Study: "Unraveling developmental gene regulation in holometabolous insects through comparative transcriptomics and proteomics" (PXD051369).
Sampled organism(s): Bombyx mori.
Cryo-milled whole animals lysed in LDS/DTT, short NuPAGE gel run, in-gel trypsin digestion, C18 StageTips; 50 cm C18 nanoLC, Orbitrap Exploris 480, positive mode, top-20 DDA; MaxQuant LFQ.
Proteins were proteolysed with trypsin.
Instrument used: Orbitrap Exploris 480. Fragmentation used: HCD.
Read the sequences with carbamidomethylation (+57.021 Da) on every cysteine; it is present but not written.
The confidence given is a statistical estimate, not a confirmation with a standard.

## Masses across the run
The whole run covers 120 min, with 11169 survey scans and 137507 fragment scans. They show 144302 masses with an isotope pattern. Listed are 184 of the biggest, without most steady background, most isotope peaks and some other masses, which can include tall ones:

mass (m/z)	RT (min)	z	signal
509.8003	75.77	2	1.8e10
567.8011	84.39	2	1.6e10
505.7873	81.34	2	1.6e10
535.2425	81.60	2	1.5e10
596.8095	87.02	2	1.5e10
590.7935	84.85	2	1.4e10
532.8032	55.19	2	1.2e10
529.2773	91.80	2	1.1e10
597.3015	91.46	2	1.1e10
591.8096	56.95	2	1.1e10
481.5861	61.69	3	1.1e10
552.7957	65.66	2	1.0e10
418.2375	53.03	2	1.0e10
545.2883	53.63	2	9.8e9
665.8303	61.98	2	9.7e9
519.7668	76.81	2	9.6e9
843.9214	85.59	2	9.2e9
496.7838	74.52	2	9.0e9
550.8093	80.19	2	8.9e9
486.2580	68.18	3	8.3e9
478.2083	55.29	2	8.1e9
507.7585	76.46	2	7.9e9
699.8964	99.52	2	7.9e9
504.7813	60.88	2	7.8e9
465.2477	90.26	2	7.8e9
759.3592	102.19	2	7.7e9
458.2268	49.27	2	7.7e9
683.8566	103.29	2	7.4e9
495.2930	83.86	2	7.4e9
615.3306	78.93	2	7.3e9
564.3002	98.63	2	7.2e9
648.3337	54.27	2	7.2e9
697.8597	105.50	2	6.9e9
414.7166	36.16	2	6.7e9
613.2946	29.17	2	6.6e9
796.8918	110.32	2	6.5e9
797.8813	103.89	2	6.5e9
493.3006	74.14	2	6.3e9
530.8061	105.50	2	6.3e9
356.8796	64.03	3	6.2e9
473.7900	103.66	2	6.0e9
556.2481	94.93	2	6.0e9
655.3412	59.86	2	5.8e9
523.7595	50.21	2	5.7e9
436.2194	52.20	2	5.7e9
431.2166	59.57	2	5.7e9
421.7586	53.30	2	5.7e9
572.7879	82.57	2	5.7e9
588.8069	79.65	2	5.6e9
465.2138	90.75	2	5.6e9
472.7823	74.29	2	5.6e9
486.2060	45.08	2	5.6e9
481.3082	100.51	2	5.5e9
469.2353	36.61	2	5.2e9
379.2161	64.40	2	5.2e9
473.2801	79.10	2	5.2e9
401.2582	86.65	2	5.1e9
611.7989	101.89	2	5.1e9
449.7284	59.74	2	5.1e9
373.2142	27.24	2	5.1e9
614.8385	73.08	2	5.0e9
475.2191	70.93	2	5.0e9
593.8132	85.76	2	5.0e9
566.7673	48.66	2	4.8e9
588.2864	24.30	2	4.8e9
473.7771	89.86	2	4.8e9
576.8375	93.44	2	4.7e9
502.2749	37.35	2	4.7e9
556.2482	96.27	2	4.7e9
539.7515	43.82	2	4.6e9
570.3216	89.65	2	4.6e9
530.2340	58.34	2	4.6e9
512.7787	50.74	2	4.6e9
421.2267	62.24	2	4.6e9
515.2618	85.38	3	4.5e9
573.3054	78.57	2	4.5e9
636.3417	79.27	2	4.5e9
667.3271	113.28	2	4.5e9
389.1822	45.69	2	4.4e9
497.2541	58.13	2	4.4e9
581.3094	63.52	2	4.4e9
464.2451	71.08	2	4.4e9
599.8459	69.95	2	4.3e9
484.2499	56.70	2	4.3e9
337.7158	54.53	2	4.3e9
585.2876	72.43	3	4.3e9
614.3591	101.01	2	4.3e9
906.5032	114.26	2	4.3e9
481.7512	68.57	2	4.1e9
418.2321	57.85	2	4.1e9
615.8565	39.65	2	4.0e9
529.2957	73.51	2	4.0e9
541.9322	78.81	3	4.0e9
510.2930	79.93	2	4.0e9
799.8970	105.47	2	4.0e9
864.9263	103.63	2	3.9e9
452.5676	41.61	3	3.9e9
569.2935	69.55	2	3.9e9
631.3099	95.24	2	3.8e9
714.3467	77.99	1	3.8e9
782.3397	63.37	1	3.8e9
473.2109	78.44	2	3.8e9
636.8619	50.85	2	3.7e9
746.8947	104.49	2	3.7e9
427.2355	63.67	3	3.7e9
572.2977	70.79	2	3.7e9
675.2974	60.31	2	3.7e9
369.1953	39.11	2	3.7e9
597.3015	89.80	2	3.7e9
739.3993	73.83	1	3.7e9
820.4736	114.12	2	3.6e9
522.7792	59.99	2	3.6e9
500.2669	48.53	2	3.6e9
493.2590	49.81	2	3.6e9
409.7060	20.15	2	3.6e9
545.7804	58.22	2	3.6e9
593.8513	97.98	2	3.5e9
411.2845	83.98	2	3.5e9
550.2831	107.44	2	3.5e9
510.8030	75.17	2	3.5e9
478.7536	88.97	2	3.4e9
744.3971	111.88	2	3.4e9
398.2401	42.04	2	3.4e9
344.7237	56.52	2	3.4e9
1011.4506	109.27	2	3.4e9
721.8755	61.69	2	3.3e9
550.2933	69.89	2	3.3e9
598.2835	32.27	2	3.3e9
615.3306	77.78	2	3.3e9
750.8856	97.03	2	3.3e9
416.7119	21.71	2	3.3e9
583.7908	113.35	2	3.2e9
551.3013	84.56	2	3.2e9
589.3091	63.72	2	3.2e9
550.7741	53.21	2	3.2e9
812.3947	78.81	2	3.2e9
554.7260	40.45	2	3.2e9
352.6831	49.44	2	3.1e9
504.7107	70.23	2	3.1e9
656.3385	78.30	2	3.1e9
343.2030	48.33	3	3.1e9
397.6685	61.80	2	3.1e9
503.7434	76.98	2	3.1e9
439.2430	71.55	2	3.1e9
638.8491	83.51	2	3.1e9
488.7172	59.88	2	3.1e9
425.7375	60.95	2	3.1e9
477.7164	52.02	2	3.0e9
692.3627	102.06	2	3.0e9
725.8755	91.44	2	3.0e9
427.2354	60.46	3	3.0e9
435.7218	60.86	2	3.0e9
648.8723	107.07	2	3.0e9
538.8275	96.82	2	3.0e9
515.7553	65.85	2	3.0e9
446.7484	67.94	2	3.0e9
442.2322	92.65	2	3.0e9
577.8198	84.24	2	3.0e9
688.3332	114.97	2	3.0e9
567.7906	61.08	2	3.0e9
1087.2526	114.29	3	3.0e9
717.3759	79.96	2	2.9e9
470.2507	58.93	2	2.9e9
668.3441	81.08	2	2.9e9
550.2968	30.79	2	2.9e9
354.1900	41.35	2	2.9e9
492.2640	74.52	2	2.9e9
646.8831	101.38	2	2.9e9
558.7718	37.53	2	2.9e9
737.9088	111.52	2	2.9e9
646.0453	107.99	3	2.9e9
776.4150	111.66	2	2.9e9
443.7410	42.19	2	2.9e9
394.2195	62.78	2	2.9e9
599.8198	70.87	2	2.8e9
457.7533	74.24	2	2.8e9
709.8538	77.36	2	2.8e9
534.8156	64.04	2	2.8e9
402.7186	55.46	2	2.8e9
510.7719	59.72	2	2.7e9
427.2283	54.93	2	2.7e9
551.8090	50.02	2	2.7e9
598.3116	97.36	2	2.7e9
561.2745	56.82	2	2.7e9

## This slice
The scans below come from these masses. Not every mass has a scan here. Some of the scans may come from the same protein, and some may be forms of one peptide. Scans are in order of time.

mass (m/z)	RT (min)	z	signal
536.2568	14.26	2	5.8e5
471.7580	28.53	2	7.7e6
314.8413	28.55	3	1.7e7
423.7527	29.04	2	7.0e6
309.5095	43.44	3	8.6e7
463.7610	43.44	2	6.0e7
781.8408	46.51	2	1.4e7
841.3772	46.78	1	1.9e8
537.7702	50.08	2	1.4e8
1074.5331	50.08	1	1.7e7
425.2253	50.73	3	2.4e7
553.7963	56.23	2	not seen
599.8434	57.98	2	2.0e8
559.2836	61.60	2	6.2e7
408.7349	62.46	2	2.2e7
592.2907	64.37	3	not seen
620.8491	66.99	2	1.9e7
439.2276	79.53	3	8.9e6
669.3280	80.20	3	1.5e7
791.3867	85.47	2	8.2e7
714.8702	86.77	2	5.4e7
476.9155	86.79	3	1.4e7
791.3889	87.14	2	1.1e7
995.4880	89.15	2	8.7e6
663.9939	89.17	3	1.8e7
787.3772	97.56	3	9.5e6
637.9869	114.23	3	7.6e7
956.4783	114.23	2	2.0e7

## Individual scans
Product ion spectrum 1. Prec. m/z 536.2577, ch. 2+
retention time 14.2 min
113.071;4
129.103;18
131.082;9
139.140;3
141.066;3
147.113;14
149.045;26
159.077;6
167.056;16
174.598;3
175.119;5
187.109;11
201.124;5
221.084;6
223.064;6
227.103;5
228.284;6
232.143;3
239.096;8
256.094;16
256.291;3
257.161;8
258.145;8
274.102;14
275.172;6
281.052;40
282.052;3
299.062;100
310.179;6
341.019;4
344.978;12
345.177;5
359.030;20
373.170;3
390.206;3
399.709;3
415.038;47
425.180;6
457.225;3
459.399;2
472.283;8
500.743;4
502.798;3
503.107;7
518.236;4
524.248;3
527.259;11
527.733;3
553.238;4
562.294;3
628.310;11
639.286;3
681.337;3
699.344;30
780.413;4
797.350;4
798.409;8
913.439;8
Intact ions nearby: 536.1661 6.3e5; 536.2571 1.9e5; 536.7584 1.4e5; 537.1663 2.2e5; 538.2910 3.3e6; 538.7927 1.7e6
First choice: ASDVATHDQK (confidence 0.99)
From: ATP synthase subunit b (Q2F5T4)
Marked peaks: 129.10 [y1-H2O+]; 131.08 [a2+]; 141.07 [b2-H2O+]; 147.11 [y1+]; 159.08 [b2+]; 256.09 [b3-H2O+]; 257.16 [y2-H2O+]; 258.15 [y2-NH3+]; 274.10 [b3+]; 275.17 [y2+]; 345.18 [a4+]; 373.17 [b4+]; 390.21 [y3+]; 399.71 [y7++]; 425.18 [ATHD internal]; 457.23 [y8++]; 500.74 [y9++]; 527.26 [y4+]; 527.73 [p-NH3++]; 628.31 [y5+]; 681.34 [y6-H2O+]; 699.34 [y6+]; 780.41 [y7-H2O+]; 797.35 [b8+]; 798.41 [y7+]; 913.44 [y8+]

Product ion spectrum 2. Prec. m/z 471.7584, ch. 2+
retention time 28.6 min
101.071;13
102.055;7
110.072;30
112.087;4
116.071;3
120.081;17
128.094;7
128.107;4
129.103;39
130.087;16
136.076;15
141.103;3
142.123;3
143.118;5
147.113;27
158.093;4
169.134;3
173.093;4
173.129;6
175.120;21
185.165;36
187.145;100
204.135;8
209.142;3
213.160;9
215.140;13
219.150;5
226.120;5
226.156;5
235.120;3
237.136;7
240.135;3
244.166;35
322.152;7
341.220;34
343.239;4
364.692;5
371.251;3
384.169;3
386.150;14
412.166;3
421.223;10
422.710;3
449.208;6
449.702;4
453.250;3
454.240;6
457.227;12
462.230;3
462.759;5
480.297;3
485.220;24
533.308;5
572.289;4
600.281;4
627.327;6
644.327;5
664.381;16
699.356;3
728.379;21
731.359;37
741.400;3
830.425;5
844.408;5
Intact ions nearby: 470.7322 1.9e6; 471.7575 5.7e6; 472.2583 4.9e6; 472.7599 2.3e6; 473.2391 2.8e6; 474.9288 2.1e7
First choice: TITM[Oxidation]HVPK (confidence 0.99)
From: Mitochondrial aldehyde dehydrogenase (692889, Q2F5Y9)
Marked peaks: 110.07 [immonium H]; 129.10 [y1-H2O+]; 130.09 [y1-NH3+]; 147.11 [y1+]; 187.15 [a2+]; 215.14 [b2+]; 226.16 [y2-H2O+]; 244.17 [y2+]; 343.24 [y3+]; 364.69 [y6++]; 384.17 [M[Oxidation]HV internal]; 386.15 [TM[Oxidation]H internal]; 462.76 [p-H2O++]; 480.30 [y4+]; 485.22 [TM[Oxidation]HV internal]; 572.29 [a5+]; 600.28 [b5+]; 627.33 [y5+]; 664.38 [y6-CH4SO+]; 699.36 [b6+]; 728.38 [y6+]

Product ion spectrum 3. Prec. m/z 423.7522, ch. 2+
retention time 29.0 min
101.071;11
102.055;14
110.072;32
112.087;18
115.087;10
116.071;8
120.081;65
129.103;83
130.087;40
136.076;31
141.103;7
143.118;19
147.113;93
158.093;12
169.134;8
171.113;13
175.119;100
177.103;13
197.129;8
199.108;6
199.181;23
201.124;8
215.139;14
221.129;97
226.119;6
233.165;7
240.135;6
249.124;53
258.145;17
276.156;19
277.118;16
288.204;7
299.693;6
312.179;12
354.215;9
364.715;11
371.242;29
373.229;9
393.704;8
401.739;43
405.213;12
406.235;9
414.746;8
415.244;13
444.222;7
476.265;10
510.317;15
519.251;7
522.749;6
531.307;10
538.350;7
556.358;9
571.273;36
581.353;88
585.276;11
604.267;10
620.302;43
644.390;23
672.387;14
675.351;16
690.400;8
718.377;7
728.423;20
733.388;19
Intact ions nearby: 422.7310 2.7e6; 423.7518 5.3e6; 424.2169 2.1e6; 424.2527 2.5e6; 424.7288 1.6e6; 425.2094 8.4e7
First choice: TFARPVR (confidence 0.95)
From: ATP synthase subunit b (Q2F5T4)
Marked peaks: 112.09 [immonium R-NH3]; 120.08 [immonium F]; 158.09 [y1-NH3+]; 169.13 [PV-CO internal]; 175.12 [y1+]; 197.13 [PV internal]; 221.13 [a2+]; 249.12 [b2+]; 299.69 [y5++]; 354.22 [y3-NH3+]; 364.72 [y6-NH3++]; 371.24 [y3+]; 373.23 [y6++]; 414.75 [p-H2O++]; 415.24 [p-NH3++]; 476.27 [b4+]; 510.32 [y4-NH3+]; 581.35 [y5-NH3+]; 644.39 [a6+]; 672.39 [b6+]; 728.42 [y6-NH3+]

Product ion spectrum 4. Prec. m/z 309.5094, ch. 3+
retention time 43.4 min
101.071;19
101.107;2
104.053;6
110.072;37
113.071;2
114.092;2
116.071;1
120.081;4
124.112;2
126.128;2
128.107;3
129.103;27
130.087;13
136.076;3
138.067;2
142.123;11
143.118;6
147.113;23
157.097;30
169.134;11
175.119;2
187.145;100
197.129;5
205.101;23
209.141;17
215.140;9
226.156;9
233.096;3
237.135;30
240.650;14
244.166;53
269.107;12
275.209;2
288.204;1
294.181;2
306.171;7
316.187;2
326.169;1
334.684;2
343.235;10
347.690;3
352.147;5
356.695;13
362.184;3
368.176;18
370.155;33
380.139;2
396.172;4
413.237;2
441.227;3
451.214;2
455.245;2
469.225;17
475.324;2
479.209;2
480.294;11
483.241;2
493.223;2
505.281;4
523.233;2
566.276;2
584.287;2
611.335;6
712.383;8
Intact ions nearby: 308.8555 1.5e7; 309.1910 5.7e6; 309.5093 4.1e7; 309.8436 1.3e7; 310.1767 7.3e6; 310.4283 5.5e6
Against scan 2, the neutral mass is about 16.00 Da lighter. Shared peaks include scan 2's b2+, y1+, y2+, y3+ and y4+. Shifted by that mass, divided by the ion's charge: scan 2's b5+ to 584.29, y5+ to 611.34, y6+ to 712.38, y6++ to 356.70.
First choice: TITMHVPK (confidence 0.99)
From: Mitochondrial aldehyde dehydrogenase (692889, Q2F5Y9)
Marked peaks: 101.11 [immonium K]; 104.05 [immonium M]; 110.07 [immonium H]; 129.10 [y1-H2O+]; 130.09 [y1-NH3+]; 147.11 [y1+]; 187.15 [a2+]; 197.13 [b2-H2O+]; 205.10 [TM-CO internal]; 209.14 [HV-CO internal]; 215.14 [b2+]; 226.16 [y2-H2O+]; 233.10 [TM internal]; 237.14 [HV internal]; 240.65 [y4++]; 244.17 [y2+]; 269.11 [MH internal]; 306.17 [y5++]; 316.19 [b3+]; 343.24 [y3+]; 347.69 [y6-H2O++]; 352.15 [TMH-H2O internal]; 356.70 [y6++]; 368.18 [MHV internal]; 370.16 [TMH internal]; 413.24 [y7++]; 469.23 [TMHV internal]; 480.29 [y4+]; 483.24 [ITMH internal]; 566.28 [b5-H2O+]; 584.29 [b5+]; 611.34 [y5+]; 712.38 [y6+]

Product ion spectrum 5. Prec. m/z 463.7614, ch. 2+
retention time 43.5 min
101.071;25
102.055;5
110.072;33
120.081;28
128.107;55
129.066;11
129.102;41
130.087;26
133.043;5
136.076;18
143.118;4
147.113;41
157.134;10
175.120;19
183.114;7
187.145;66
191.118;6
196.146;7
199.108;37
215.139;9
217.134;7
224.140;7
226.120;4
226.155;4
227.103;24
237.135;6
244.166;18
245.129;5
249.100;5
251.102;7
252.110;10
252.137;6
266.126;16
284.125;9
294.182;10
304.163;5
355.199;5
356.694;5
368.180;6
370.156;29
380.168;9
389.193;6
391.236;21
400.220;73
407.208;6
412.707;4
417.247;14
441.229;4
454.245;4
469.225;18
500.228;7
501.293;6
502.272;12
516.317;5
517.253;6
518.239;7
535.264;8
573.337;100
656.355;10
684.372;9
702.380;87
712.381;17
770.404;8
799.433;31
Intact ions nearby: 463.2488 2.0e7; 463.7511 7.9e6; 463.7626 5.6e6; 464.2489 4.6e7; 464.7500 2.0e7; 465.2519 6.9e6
Same neutral mass as scan 4, in a different charge state and at about the same time. Recurring here: that scan's b2+, y1+, y2+, y6+ and y6++.
First choice: TITMHVPK (confidence 0.90)
From: Mitochondrial aldehyde dehydrogenase (692889, Q2F5Y9)
Marked peaks: 110.07 [immonium H]; 129.10 [y1-H2O+]; 130.09 [y1-NH3+]; 147.11 [y1+]; 187.15 [a2+]; 215.14 [b2+]; 226.16 [y2-H2O+]; 244.17 [y2+]; 356.69 [y6++]; 712.38 [y6+]

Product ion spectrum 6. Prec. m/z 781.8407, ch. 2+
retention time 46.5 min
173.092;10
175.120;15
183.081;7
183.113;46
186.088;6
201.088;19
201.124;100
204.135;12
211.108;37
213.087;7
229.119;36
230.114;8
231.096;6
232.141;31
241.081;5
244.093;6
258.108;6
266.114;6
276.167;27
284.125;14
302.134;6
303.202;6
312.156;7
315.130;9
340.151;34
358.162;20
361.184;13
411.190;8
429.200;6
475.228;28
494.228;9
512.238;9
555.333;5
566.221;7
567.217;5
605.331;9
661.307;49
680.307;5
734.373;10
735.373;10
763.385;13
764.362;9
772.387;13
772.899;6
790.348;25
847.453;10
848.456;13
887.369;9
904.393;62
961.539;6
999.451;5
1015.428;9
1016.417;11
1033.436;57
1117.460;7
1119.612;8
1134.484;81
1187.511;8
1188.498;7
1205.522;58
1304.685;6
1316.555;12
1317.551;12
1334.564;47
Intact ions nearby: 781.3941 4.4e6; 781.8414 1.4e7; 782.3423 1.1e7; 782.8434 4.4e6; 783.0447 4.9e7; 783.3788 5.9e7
First choice: EVEATENEWNEGR (confidence 0.99)
From: ATP synthase subunit b (Q2F5T4)
Marked peaks: 173.09 [AT internal]; 175.12 [y1+]; 201.09 [EA internal]; 201.12 [a2+]; 211.11 [b2-H2O+]; 213.09 [TE-H2O internal]; 229.12 [b2+]; 231.10 [TE internal]; 232.14 [y2+]; 244.09 [EN internal]; 284.13 [EAT-H2O internal]; 302.13 [EAT internal]; 340.15 [b3-H2O+]; 358.16 [b3+]; 361.18 [y3+]; 411.19 [b4-H2O+]; 429.20 [b4+]; 475.23 [y4+]; 512.24 [b5-H2O+]; 661.31 [y5+]; 790.35 [y6+]; 887.37 [y7-NH3+]; 904.39 [y7+]; 1015.43 [y8-H2O+]; 1016.42 [y8-NH3+]; 1033.44 [y8+]; 1117.46 [y9-NH3+]; 1134.48 [y9+]; 1187.51 [y10-H2O+]; 1188.50 [y10-NH3+]; 1205.52 [y10+]; 1316.56 [y11-H2O+]; 1317.55 [y11-H2O+ M+1]; 1334.56 [y11+]

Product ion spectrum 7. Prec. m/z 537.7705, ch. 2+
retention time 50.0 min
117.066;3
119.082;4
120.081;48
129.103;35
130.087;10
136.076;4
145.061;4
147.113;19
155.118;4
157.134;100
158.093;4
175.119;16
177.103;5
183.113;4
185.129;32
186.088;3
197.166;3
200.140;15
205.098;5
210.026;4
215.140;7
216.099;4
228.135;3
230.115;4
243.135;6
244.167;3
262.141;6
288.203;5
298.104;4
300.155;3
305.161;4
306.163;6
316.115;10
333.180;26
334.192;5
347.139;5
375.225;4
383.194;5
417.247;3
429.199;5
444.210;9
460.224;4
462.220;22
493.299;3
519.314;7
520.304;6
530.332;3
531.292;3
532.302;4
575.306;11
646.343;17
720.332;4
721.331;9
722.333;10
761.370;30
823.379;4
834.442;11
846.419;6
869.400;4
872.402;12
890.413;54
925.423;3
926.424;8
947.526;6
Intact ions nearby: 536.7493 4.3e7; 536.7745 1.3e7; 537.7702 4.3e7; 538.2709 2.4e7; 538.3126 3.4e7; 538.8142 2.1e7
First choice: ALEDAIEGEK (confidence 0.99)
From: ATP synthase subunit b (Q2F5T4)
Marked peaks: 129.10 [y1-H2O+]; 130.09 [y1-NH3+]; 147.11 [y1+]; 157.13 [a2+]; 185.13 [b2+]; 215.14 [LE-CO internal]; 243.14 [LE internal]; 298.10 [EDA-H2O internal]; 300.16 [DAI internal]; 316.12 [EDA internal]; 333.18 [y3+]; 429.20 [b4+]; 444.21 [y4-H2O+]; 462.22 [y4+]; 575.31 [y5+]; 646.34 [y6+]; 761.37 [y7+]; 872.40 [y8-H2O+]; 890.41 [y8+]

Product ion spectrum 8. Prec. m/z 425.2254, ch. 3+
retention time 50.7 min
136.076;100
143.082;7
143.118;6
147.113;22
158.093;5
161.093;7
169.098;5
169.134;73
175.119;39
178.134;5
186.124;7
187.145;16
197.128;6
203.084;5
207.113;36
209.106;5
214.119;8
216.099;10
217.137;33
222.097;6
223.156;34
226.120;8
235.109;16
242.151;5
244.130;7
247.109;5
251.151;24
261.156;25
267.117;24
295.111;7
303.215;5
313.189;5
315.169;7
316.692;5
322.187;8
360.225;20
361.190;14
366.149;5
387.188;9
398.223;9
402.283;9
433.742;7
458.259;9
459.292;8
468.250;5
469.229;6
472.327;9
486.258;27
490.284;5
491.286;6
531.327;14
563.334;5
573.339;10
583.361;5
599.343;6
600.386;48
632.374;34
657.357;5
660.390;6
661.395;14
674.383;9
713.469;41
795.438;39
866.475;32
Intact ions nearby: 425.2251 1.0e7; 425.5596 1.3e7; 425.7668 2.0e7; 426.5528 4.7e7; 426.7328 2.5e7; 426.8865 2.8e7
First choice: LMYAYTEVKR (confidence 0.99)
From: ATP synthase subunit b (Q2F5T4)
Marked peaks: 136.08 [immonium Y]; 158.09 [y1-NH3+]; 175.12 [y1+]; 217.14 [a2+]; 303.22 [y2+]; 316.69 [y5++]; 366.15 [MYA internal]; 398.22 [y6++]; 402.28 [y3+]; 433.74 [y7++]; 458.26 [TEVK internal]; 531.33 [y4+]; 632.37 [y5+]; 795.44 [y6+]; 866.48 [y7+]

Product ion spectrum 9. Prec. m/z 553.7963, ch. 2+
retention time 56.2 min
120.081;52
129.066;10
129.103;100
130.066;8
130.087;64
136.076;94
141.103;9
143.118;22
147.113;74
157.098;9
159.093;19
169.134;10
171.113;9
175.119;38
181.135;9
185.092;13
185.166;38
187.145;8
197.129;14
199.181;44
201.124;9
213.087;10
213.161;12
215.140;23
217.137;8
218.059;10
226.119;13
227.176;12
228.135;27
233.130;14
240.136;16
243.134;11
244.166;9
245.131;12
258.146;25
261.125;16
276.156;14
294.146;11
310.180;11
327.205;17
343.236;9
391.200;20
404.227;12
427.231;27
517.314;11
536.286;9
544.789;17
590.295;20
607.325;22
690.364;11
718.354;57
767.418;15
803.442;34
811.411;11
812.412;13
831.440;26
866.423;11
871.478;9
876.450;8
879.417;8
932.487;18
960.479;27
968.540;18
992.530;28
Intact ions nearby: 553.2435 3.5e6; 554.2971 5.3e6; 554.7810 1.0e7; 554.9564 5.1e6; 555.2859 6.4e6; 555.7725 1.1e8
First choice: [Acetyl]-RLDYQLEK (confidence 0.70)
From: ATP synthase subunit b (Q2F5T4), if the peptide is right
Marked peaks: 129.10 [y1-H2O+]; 130.09 [y1-NH3+]; 136.08 [immonium Y]; 147.11 [y1+]; 258.15 [y2-H2O+]; 276.16 [y2+]; 427.23 [b3+]; 544.79 [p-H2O++]; 590.30 [b4+]; 690.36 [a5+]; 718.35 [b5+]; 803.44 [a6+]; 831.44 [b6+]; 932.49 [a7+]; 960.48 [b7+]

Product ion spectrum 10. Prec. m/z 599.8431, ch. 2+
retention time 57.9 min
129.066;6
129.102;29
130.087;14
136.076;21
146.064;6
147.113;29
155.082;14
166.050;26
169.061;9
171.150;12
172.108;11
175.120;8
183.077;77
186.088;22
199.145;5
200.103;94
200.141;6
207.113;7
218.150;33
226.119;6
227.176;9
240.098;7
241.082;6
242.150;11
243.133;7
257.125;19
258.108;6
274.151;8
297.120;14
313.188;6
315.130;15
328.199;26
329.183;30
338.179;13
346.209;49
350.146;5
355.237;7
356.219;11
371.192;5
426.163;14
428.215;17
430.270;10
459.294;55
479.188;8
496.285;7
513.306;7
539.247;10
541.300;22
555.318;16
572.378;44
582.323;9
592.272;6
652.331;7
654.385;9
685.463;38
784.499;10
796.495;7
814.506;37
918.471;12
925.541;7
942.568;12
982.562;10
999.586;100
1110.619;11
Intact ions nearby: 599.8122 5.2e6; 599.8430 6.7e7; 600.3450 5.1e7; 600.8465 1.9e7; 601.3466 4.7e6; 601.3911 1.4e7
First choice: AQGQELLIQAK (confidence 0.99)
From: ATP synthase subunit b (Q2F5T4)
Marked peaks: 129.10 [y1-H2O+]; 130.09 [y1-NH3+]; 147.11 [y1+]; 172.11 [a2+]; 183.08 [b2-NH3+]; 186.09 [QG internal]; 200.10 [b2+]; 200.14 [y2-H2O+]; 218.15 [y2+]; 227.18 [LL internal]; 240.10 [b3-NH3+]; 242.15 [IQ internal]; 243.13 [EL internal]; 257.13 [b3+]; 258.11 [QE internal]; 297.12 [GQE-H2O internal]; 313.19 [IQA internal]; 315.13 [GQE internal]; 328.20 [y3-H2O+]; 329.18 [y3-NH3+]; 346.21 [y3+]; 355.24 [LIQ internal]; 356.22 [ELL internal]; 371.19 [QEL internal]; 428.22 [GQEL internal]; 459.29 [y4+]; 555.32 [y10-H2O++]; 572.38 [y5+]; 685.46 [y6+]; 796.50 [y7-H2O+]; 814.51 [y7+]; 925.54 [y8-NH3+]; 942.57 [y8+]; 982.56 [y9-NH3+]; 999.59 [y9+]; 1110.62 [y10-NH3+]

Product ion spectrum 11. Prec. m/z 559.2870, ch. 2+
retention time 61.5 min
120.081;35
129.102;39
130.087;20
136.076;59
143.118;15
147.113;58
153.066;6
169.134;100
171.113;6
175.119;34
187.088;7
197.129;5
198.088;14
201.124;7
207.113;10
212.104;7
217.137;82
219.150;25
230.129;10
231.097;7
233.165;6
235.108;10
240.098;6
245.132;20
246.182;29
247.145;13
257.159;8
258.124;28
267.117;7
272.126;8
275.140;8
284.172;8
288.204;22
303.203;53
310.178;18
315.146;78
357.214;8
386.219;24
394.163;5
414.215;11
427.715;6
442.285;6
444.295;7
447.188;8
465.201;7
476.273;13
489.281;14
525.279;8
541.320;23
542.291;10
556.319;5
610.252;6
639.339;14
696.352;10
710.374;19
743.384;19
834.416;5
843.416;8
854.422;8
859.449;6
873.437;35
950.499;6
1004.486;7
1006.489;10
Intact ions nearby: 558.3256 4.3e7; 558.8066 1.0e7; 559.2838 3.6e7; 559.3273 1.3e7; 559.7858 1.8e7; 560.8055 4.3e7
Relative to scan 8, this peptide measures about 156.09 Da lighter. Moved by the same mass: that scan's y3+ to 246.18 (y2+ here), y5+ to 476.27 (y4+ here), y6+ to 639.34 (y5+ here), y7+ to 710.37 (y6+ here).
First choice: LMYAYTEVK (confidence 0.99)
From: ATP synthase subunit b (Q2F5T4)
Marked peaks: 129.10 [y1-H2O+]; 130.09 [y1-NH3+]; 136.08 [immonium Y]; 147.11 [y1+]; 217.14 [a2+]; 230.13 [y4-NH3++]; 245.13 [b2+]; 246.18 [y2+]; 357.21 [y3-H2O+]; 394.16 [YTE internal]; 465.20 [AYTE internal]; 476.27 [y4+]; 639.34 [y5+]; 710.37 [y6+]; 873.44 [y7+]; 1004.49 [y8+]

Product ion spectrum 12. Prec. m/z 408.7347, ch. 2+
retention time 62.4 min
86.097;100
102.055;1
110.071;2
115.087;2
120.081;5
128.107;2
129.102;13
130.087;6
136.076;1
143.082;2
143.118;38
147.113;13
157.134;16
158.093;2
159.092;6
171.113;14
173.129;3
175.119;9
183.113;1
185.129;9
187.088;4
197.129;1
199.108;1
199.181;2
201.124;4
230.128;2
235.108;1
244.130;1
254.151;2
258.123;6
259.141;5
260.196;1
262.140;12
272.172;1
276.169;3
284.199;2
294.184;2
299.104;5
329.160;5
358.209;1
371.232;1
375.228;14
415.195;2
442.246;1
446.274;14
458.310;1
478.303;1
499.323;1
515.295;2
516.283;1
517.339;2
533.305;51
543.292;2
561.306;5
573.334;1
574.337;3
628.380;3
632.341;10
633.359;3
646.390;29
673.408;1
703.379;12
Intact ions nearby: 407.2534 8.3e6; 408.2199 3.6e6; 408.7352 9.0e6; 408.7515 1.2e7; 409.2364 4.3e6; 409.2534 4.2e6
First choice: LAAWLDK (confidence 0.99)
From: ATP synthase subunit b (Q2F5T4)
Marked peaks: 86.10 [immonium L/I]; 115.09 [AA-CO internal]; 129.10 [y1-H2O+]; 130.09 [y1-NH3+]; 143.08 [AA internal]; 147.11 [y1+]; 157.13 [a2+]; 159.09 [immonium W]; 185.13 [b2+]; 230.13 [AW-CO internal]; 244.13 [y2-H2O+]; 258.12 [AW internal]; 262.14 [y2+]; 329.16 [AAW internal]; 375.23 [y3+]; 442.25 [b4+]; 543.29 [y4-H2O+]; 561.31 [y4+]; 632.34 [y5+]; 703.38 [y6+]
Probably mixed in: GLLSAVTR [z=2] - 171.11 [b2+]; 175.12 [y1+]; 276.17 [y2+]; 284.20 [b3+]; 371.23 [b4+]; 446.27 [y4+]; 533.31 [y5+]; 646.39 [y6+]

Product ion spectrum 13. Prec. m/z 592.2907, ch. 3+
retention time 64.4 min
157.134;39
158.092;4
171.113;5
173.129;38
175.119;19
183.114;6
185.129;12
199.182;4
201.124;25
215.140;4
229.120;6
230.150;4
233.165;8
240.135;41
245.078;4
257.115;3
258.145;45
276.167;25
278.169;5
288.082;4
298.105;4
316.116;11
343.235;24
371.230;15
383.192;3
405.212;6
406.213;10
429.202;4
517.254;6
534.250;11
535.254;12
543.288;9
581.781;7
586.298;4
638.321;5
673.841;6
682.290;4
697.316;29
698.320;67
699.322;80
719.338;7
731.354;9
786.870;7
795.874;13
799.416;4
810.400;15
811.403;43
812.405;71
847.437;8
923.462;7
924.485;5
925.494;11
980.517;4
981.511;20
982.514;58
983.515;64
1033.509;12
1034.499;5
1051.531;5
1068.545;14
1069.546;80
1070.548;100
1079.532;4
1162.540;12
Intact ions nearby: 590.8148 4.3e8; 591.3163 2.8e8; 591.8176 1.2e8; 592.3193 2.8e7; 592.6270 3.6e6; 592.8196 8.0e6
Against scan 7, the neutral mass is about 700.32 Da heavier. The peaks in common include that scan's b2+ and b4+. Shifted by that mass: that scan's y1+ to 847.44 (y6+ here), y3+ to 1033.51 (y8+ here), y4+ to 1162.54 (y9+ here).
First choice: ALEDAIEGEKTEQWR (confidence 0.99)
From: ATP synthase subunit b (Q2F5T4)
Marked peaks: 157.13 [a2+]; 158.09 [y1-NH3+]; 175.12 [y1+]; 185.13 [b2+]; 298.11 [EDA-H2O internal]; 316.12 [EDA internal]; 429.20 [b4+]; 517.25 [y8++]; 581.78 [y9++]; 586.30 [p-H2O+++]; 638.32 [y10++]; 673.84 [y11++]; 699.32 [b13-NH3++]; 719.34 [y5+]; 731.35 [y12++]; 786.87 [y13-H2O++]; 795.87 [y13++]; 847.44 [y6+]; 1033.51 [y8+]; 1162.54 [y9+]
Probably mixed in: ISGLIYEETR [z=2] - 201.12 [b2+]; 258.15 [b3+]; 276.17 [y2+]; 371.23 [b4+]; 405.21 [y3+]; 534.25 [y4+]; 697.32 [y5+]; 810.40 [y6+]

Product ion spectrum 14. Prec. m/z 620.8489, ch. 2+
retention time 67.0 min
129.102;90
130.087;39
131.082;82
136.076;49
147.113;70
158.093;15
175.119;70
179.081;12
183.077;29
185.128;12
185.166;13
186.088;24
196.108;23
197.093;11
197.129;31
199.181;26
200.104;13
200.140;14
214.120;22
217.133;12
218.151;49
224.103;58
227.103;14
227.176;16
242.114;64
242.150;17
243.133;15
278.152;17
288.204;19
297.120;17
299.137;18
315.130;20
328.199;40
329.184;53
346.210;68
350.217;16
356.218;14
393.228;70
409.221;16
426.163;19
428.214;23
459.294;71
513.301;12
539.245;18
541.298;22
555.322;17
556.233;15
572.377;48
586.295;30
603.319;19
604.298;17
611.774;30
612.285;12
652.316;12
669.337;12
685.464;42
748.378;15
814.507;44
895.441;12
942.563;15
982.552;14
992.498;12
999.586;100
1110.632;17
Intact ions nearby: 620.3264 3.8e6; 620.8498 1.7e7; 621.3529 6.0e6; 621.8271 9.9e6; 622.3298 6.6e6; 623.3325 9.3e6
Against scan 10, the neutral mass is about 42.01 Da heavier. Shared peaks include scan 10's y2+, y3+, y4+, y5+, y6+, y7+, y8+ and y9+. Shifted by that mass: that scan's b2+ to 242.11, b3+ to 299.14.
First choice: [Acetyl]-AQGQELLIQAK (confidence 0.90)
From: ATP synthase subunit b (Q2F5T4)
Marked peaks: 129.10 [y1-H2O+]; 130.09 [y1-NH3+]; 147.11 [y1+]; 158.09 [QG-CO internal]; 186.09 [QG internal]; 199.18 [LL-CO internal]; 200.10 [QA internal]; 200.14 [y2-H2O+]; 214.12 [a2+]; 218.15 [y2+]; 224.10 [b2-H2O+]; 227.18 [LL internal]; 242.11 [b2+]; 242.15 [IQ internal]; 243.13 [EL internal]; 297.12 [GQE-H2O internal]; 299.14 [b3+]; 315.13 [GQE internal]; 328.20 [y3-H2O+]; 329.18 [y3-NH3+]; 346.21 [y3+]; 356.22 [ELL internal]; 428.21 [GQEL internal]; 459.29 [y4+]; 555.32 [y10-H2O++]; 556.23 [b5+]; 572.38 [y5+]; 685.46 [y6+]; 814.51 [y7+]; 942.56 [y8+]; 982.55 [y9-NH3+]; 999.59 [y9+]

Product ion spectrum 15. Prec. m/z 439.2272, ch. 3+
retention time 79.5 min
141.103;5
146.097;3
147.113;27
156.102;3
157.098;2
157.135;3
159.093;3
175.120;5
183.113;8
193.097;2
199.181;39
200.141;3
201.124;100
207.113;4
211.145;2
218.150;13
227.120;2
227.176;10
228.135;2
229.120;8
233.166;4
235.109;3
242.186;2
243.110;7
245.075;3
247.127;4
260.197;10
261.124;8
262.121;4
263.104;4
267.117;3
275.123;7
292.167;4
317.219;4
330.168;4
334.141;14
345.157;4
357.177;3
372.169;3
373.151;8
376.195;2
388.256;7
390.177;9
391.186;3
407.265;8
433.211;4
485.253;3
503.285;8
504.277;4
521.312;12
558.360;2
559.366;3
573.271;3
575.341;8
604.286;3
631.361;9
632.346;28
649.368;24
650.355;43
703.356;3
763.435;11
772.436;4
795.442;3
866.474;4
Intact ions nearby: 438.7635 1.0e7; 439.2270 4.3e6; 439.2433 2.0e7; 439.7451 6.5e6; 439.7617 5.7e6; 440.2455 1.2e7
First choice: none found

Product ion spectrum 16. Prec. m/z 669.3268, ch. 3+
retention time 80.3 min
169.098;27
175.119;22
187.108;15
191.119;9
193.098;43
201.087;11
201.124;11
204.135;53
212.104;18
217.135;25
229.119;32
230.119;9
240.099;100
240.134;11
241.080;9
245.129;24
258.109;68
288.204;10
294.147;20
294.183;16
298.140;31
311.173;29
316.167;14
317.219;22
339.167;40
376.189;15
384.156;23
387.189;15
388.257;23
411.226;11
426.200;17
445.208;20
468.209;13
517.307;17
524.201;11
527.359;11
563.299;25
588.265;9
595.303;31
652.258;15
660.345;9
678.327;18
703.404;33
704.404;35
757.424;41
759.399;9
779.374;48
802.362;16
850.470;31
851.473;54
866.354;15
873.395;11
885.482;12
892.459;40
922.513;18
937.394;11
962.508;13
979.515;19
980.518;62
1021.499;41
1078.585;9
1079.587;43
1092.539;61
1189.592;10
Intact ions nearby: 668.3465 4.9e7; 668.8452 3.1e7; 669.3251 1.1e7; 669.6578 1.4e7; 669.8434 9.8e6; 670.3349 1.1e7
First choice: GYYIKPTVFADVQDDM[Oxidation]K (confidence 0.90)
From: Mitochondrial aldehyde dehydrogenase (692889, Q2F5Y9)
Marked peaks: 193.10 [a2+]; 294.15 [y2+]; 384.16 [b3+]; 524.20 [y4+]; 588.27 [y5-CH4SO+]; 652.26 [y5+]; 802.36 [y7-CH4SO+]; 866.35 [y7+]; 873.40 [y8-CH4SO+]; 922.51 [b8+]; 937.39 [y8+]

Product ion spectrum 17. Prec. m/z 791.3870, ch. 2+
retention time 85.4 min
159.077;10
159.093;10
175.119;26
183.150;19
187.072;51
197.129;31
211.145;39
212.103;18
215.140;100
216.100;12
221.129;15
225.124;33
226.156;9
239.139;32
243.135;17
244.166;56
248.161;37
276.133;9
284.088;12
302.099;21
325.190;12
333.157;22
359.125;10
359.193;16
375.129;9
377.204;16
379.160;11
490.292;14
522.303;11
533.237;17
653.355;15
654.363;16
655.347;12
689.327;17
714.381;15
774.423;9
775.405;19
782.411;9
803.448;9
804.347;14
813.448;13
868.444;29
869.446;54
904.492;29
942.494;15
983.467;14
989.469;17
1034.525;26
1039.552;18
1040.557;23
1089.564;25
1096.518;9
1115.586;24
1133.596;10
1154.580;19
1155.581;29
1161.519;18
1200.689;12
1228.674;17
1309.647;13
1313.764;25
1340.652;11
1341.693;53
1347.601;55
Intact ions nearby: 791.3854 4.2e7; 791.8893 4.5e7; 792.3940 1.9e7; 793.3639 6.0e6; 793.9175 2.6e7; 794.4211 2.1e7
First choice: ELGEDGISQYLETK (confidence 0.90)
From: Mitochondrial aldehyde dehydrogenase (692889, Q2F5Y9)
Marked peaks: 215.14 [a2+]; 225.12 [b2-H2O+]; 243.14 [b2+]; 248.16 [y2+]; 284.09 [GED-H2O internal]; 302.10 [GED internal]; 359.19 [y3-H2O+]; 377.20 [y3+]; 379.16 [SQY internal]; 490.29 [y4+]; 653.36 [y5+]; 868.44 [y7+]

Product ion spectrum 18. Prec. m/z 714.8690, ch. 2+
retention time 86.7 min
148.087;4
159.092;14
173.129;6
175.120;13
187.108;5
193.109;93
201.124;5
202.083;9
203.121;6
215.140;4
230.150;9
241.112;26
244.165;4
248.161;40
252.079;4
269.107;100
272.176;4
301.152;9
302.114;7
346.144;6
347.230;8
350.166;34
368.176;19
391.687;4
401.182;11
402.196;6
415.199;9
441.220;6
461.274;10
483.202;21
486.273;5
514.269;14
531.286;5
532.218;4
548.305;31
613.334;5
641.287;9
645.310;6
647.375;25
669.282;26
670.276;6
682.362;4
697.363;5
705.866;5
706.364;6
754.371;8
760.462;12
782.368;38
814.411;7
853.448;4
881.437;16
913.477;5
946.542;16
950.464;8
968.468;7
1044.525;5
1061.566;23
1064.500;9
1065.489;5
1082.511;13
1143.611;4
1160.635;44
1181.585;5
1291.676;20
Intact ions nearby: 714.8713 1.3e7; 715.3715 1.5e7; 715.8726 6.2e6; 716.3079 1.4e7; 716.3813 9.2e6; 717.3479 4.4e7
First choice: HMVDWIVSNVTK (confidence 0.99)
From: ATP synthase subunit b (Q2F5T4)
Marked peaks: 159.09 [immonium W]; 173.13 [VT-CO internal]; 187.11 [VS internal]; 201.12 [VT internal]; 202.08 [SN internal]; 230.15 [y2-H2O+]; 241.11 [a2+]; 248.16 [y2+]; 269.11 [b2+]; 301.15 [VSN internal]; 302.11 [DW internal]; 346.14 [MVD internal]; 347.23 [y3+]; 350.17 [b3-H2O+]; 368.18 [b3+]; 391.69 [b6++]; 401.18 [VDW internal]; 415.20 [DWI internal]; 441.22 [b7++]; 461.27 [y4+]; 483.20 [b4+]; 486.27 [WIVS internal]; 514.27 [VDWI internal]; 531.29 [y9++]; 548.31 [y5+]; 641.29 [a5+]; 647.38 [y6+]; 669.28 [b5+]; 705.87 [p-H2O++]; 706.36 [p-NH3++]; 754.37 [a6+]; 760.46 [y7+]; 782.37 [b6+]; 881.44 [b7+]; 946.54 [y8+]; 950.46 [b8-H2O+]; 968.47 [b8+]; 1061.57 [y9+]; 1064.50 [b9-H2O+]; 1065.49 [b9-NH3+]; 1082.51 [b9+]; 1143.61 [y10-NH3+]; 1160.64 [y10+]; 1181.59 [b10+]; 1291.68 [y11+]

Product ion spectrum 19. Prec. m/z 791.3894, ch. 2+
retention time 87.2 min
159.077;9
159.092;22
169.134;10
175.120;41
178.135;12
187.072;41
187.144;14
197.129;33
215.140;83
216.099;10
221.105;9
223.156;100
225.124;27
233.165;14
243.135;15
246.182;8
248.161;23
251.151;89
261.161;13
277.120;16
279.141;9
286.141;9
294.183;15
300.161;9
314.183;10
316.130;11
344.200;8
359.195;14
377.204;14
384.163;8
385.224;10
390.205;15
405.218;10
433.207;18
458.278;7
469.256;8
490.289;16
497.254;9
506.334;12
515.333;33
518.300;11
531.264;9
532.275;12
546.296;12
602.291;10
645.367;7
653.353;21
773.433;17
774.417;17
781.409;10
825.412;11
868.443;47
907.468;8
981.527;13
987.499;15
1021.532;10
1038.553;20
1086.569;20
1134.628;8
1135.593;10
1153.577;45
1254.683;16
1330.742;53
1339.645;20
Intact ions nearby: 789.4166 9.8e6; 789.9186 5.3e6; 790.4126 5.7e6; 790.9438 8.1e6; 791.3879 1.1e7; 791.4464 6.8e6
The same precursor as scan 17, but 2 min later. Shared peaks include that scan's b2+, y2+, y3+, y4+, y5+ and y7+.
First choice: ELGEDGISQYLETK (confidence 0.99)
From: Mitochondrial aldehyde dehydrogenase (692889, Q2F5Y9)
Marked peaks: 215.14 [a2+]; 225.12 [b2-H2O+]; 243.14 [b2+]; 248.16 [y2+]; 286.14 [DGI internal]; 359.20 [y3-H2O+]; 377.20 [y3+]; 490.29 [y4+]; 653.35 [y5+]; 781.41 [y6+]; 868.44 [y7+]; 981.53 [y8+]; 1021.53 [y9-NH3+]; 1038.55 [y9+]; 1153.58 [y10+]; 1339.65 [y12+]

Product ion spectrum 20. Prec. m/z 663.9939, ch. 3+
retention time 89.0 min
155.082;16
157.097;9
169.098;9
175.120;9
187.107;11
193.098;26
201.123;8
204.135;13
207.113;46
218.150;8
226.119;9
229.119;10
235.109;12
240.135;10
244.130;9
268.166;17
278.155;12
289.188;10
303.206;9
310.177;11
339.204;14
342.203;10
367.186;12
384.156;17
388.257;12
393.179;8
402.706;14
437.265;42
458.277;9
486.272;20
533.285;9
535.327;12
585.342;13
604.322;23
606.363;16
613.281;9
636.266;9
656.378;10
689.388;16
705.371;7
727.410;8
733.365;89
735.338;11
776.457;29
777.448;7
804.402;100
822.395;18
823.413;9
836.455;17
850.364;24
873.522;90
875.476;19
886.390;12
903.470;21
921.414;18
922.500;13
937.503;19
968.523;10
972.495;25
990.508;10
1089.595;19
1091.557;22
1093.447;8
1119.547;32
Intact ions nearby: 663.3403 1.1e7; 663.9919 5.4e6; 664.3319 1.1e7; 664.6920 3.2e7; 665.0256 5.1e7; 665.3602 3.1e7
Relative to scan 16, this peptide measures about 16.00 Da lighter. Recurring here: scan 16's b3+ and b8+. Shifted by that mass: scan 16's y2+ to 278.16, y5+ to 636.27, y7+ to 850.36, y8+ to 921.41.
First choice: GYYIKPTVFADVQDDMK (confidence 0.99)
From: Mitochondrial aldehyde dehydrogenase (692889, Q2F5Y9)
Marked peaks: 193.10 [a2+]; 278.16 [y2+]; 384.16 [b3+]; 393.18 [y3+]; 636.27 [y5+]; 705.37 [b6-NH3+]; 733.37 [b13-NH3++]; 735.34 [y6+]; 850.36 [y7+]; 921.41 [y8+]; 922.50 [b8+]
Probably mixed in: RQTFAEAVSEPGLAFVAAK [z=3] - 218.15 [y2+]; 289.19 [y3+]; 388.26 [y4+]; 533.29 [b4+]; 535.33 [y5+]; 604.32 [b5+]; 606.36 [y6+]; 804.40 [b7+]; 873.52 [y9+]; 903.47 [b8+]; 990.51 [b9+]; 1089.60 [y11+]; 1119.55 [b10+]

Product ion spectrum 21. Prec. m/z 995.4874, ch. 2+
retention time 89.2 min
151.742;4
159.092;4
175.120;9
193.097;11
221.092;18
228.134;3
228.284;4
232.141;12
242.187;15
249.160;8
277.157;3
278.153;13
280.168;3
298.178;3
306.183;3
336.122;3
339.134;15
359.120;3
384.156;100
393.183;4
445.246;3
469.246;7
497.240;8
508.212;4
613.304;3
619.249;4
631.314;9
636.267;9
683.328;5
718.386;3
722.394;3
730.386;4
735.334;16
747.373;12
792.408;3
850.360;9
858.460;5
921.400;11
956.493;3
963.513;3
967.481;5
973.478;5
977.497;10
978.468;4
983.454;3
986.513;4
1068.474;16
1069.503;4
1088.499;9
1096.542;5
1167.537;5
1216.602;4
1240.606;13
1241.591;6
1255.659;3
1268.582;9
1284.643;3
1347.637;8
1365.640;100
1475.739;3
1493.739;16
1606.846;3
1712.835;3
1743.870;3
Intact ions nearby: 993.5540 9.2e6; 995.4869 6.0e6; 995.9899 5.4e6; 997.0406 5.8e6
Same neutral mass as scan 20, in a different charge state and at about the same time. The peaks in common include that scan's b3+, y2+, y3+, y5+, y6+, y7+ and y8+.
First choice: GYYIKPTVFADVQDDMK (confidence 0.99)
From: Mitochondrial aldehyde dehydrogenase (692889, Q2F5Y9)
Marked peaks: 193.10 [a2+]; 221.09 [b2+]; 228.13 [VQ internal]; 242.19 [IK internal]; 249.16 [YI-CO internal]; 277.16 [YI internal]; 278.15 [y2+]; 280.17 [PTV-H2O internal]; 298.18 [PTV internal]; 359.12 [QDD internal]; 384.16 [b3+]; 393.18 [y3+]; 445.25 [PTVF internal]; 469.25 [a4+]; 497.24 [b4+]; 508.21 [y4+]; 619.25 [y5-NH3+]; 631.31 [PTVFAD internal]; 636.27 [y5+]; 683.33 [y12++]; 722.39 [b6+]; 735.33 [y6+]; 747.37 [y13++]; 850.36 [y7+]; 921.40 [y8+]; 1068.47 [y9+]; 1167.54 [y10+]; 1255.66 [b11+]; 1268.58 [y11+]; 1347.64 [y12-H2O+]; 1365.64 [y12+]; 1475.74 [y13-H2O+]; 1493.74 [y13+]; 1606.85 [y14+]; 1712.84 [b15+]

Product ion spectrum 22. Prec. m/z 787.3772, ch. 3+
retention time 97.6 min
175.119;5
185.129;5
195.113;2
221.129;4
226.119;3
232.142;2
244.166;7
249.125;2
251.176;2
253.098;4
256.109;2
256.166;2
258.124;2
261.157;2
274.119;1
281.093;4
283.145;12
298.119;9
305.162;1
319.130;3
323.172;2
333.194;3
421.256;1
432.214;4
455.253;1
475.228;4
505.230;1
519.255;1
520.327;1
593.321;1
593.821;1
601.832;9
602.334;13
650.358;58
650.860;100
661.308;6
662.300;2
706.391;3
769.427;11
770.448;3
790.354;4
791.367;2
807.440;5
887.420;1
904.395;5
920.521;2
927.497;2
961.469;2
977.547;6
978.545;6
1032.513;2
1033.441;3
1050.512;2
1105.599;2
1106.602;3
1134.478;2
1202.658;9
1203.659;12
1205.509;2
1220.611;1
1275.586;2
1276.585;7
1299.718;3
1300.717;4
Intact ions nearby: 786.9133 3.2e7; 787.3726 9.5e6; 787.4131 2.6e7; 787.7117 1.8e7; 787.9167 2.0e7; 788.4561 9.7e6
Against scan 6, the neutral mass is about 797.44 Da heavier. Shared peaks include that scan's y1+, y2+, y4+, y5+, y6+, y7+, y8+ and y9+.
First choice: LAAWLDKEVEATENEWNEGR (confidence 0.90)
From: ATP synthase subunit b (Q2F5T4)
Marked peaks: 175.12 [y1+]; 185.13 [b2+]; 232.14 [y2+]; 256.17 [b3+]; 475.23 [y4+]; 661.31 [y5+]; 790.35 [y6+]; 904.40 [y7+]; 927.50 [b8+]; 1033.44 [y8+]; 1134.48 [y9+]
Probably mixed in: WSPPQGLTGEVVFR [z=2] - 274.12 [b2+]; 421.26 [y3+]; 520.33 [y4+]; 706.39 [y6+]; 807.44 [y7+]; 920.52 [y8+]; 977.55 [y9+]; 1105.60 [y10+]; 1202.66 [y11+]; 1299.72 [y12+]

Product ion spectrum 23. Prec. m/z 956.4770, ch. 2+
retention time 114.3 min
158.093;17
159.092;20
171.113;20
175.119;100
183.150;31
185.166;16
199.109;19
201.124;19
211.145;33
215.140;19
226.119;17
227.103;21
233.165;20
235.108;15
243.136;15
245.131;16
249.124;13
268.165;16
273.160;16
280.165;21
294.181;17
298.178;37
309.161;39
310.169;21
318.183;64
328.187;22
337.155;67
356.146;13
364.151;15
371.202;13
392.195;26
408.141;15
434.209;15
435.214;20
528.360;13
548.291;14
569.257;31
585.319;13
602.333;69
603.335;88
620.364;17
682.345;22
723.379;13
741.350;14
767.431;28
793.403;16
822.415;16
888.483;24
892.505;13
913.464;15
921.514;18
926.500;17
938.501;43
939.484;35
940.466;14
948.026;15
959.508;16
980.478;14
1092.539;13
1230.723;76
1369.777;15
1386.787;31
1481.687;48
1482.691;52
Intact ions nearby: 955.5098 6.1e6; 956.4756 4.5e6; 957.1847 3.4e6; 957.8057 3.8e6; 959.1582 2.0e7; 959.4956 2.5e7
First choice: LGFIPEEWFQFFHSK (confidence 0.90)
From: ATP synthase subunit b (Q2F5T4)
Marked peaks: 159.09 [immonium W]; 171.11 [b2+]; 318.18 [b3+]; 371.20 [y3+]; 741.35 [y11++]; 793.40 [y6+]; 940.47 [y7+]; 1481.69 [y11+]; 1482.69 [y11+ M+1]

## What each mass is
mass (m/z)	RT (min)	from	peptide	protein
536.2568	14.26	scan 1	ASDVATHDQK	ATP synthase subunit b (Q2F5T4)
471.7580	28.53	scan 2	TITM[Oxidation]HVPK	Mitochondrial aldehyde dehydrogenase (Q2F5Y9)
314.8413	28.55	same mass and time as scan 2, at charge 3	TITM[Oxidation]HVPK	Mitochondrial aldehyde dehydrogenase (Q2F5Y9)
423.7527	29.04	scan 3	TFARPVR	ATP synthase subunit b (Q2F5T4)
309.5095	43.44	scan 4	TITMHVPK	Mitochondrial aldehyde dehydrogenase (Q2F5Y9)
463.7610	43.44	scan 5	TITMHVPK	Mitochondrial aldehyde dehydrogenase (Q2F5Y9)
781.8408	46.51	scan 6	EVEATENEWNEGR	ATP synthase subunit b (Q2F5T4)
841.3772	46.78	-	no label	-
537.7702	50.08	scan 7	ALEDAIEGEK	ATP synthase subunit b (Q2F5T4)
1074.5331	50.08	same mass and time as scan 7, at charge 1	ALEDAIEGEK	ATP synthase subunit b (Q2F5T4)
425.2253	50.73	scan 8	LMYAYTEVKR	ATP synthase subunit b (Q2F5T4)
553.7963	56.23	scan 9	[Acetyl]-RLDYQLEK (uncertain)	ATP synthase subunit b (Q2F5T4), if the peptide is right
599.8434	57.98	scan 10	AQGQELLIQAK	ATP synthase subunit b (Q2F5T4)
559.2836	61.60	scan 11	LMYAYTEVK	ATP synthase subunit b (Q2F5T4)
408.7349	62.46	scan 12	LAAWLDK	ATP synthase subunit b (Q2F5T4)
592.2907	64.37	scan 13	ALEDAIEGEKTEQWR	ATP synthase subunit b (Q2F5T4)
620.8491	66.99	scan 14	[Acetyl]-AQGQELLIQAK	ATP synthase subunit b (Q2F5T4)
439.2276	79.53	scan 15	no label	-
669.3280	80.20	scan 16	GYYIKPTVFADVQDDM[Oxidation]K	Mitochondrial aldehyde dehydrogenase (Q2F5Y9)
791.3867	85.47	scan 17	ELGEDGISQYLETK	Mitochondrial aldehyde dehydrogenase (Q2F5Y9)
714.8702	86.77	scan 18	HMVDWIVSNVTK	ATP synthase subunit b (Q2F5T4)
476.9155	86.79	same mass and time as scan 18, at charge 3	HMVDWIVSNVTK	ATP synthase subunit b (Q2F5T4)
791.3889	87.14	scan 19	ELGEDGISQYLETK	Mitochondrial aldehyde dehydrogenase (Q2F5Y9)
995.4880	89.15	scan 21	GYYIKPTVFADVQDDMK	Mitochondrial aldehyde dehydrogenase (Q2F5Y9)
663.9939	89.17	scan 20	GYYIKPTVFADVQDDMK	Mitochondrial aldehyde dehydrogenase (Q2F5Y9)
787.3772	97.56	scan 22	LAAWLDKEVEATENEWNEGR	ATP synthase subunit b (Q2F5T4)
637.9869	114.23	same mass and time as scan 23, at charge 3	LGFIPEEWFQFFHSK	ATP synthase subunit b (Q2F5T4)
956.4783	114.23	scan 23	LGFIPEEWFQFFHSK	ATP synthase subunit b (Q2F5T4)

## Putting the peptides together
- Scans 1, 3, 6, 7, 8, 10, 11, 12, 13, 14, 18, 22 and 23: 12 peptides of ATP synthase subunit b (Q2F5T4). These scans cover residues 26-42, 50-64, 114-133, 139-164, 180-189 and 208-219 of its 243 residues. Scan 9 may belong here too.
- Scans 2, 4, 5, 16, 17, 19, 20 and 21: 3 peptides of Mitochondrial aldehyde dehydrogenase (692889, Q2F5Y9). These scans cover residues 365-381 and 463-484 of its 488 residues.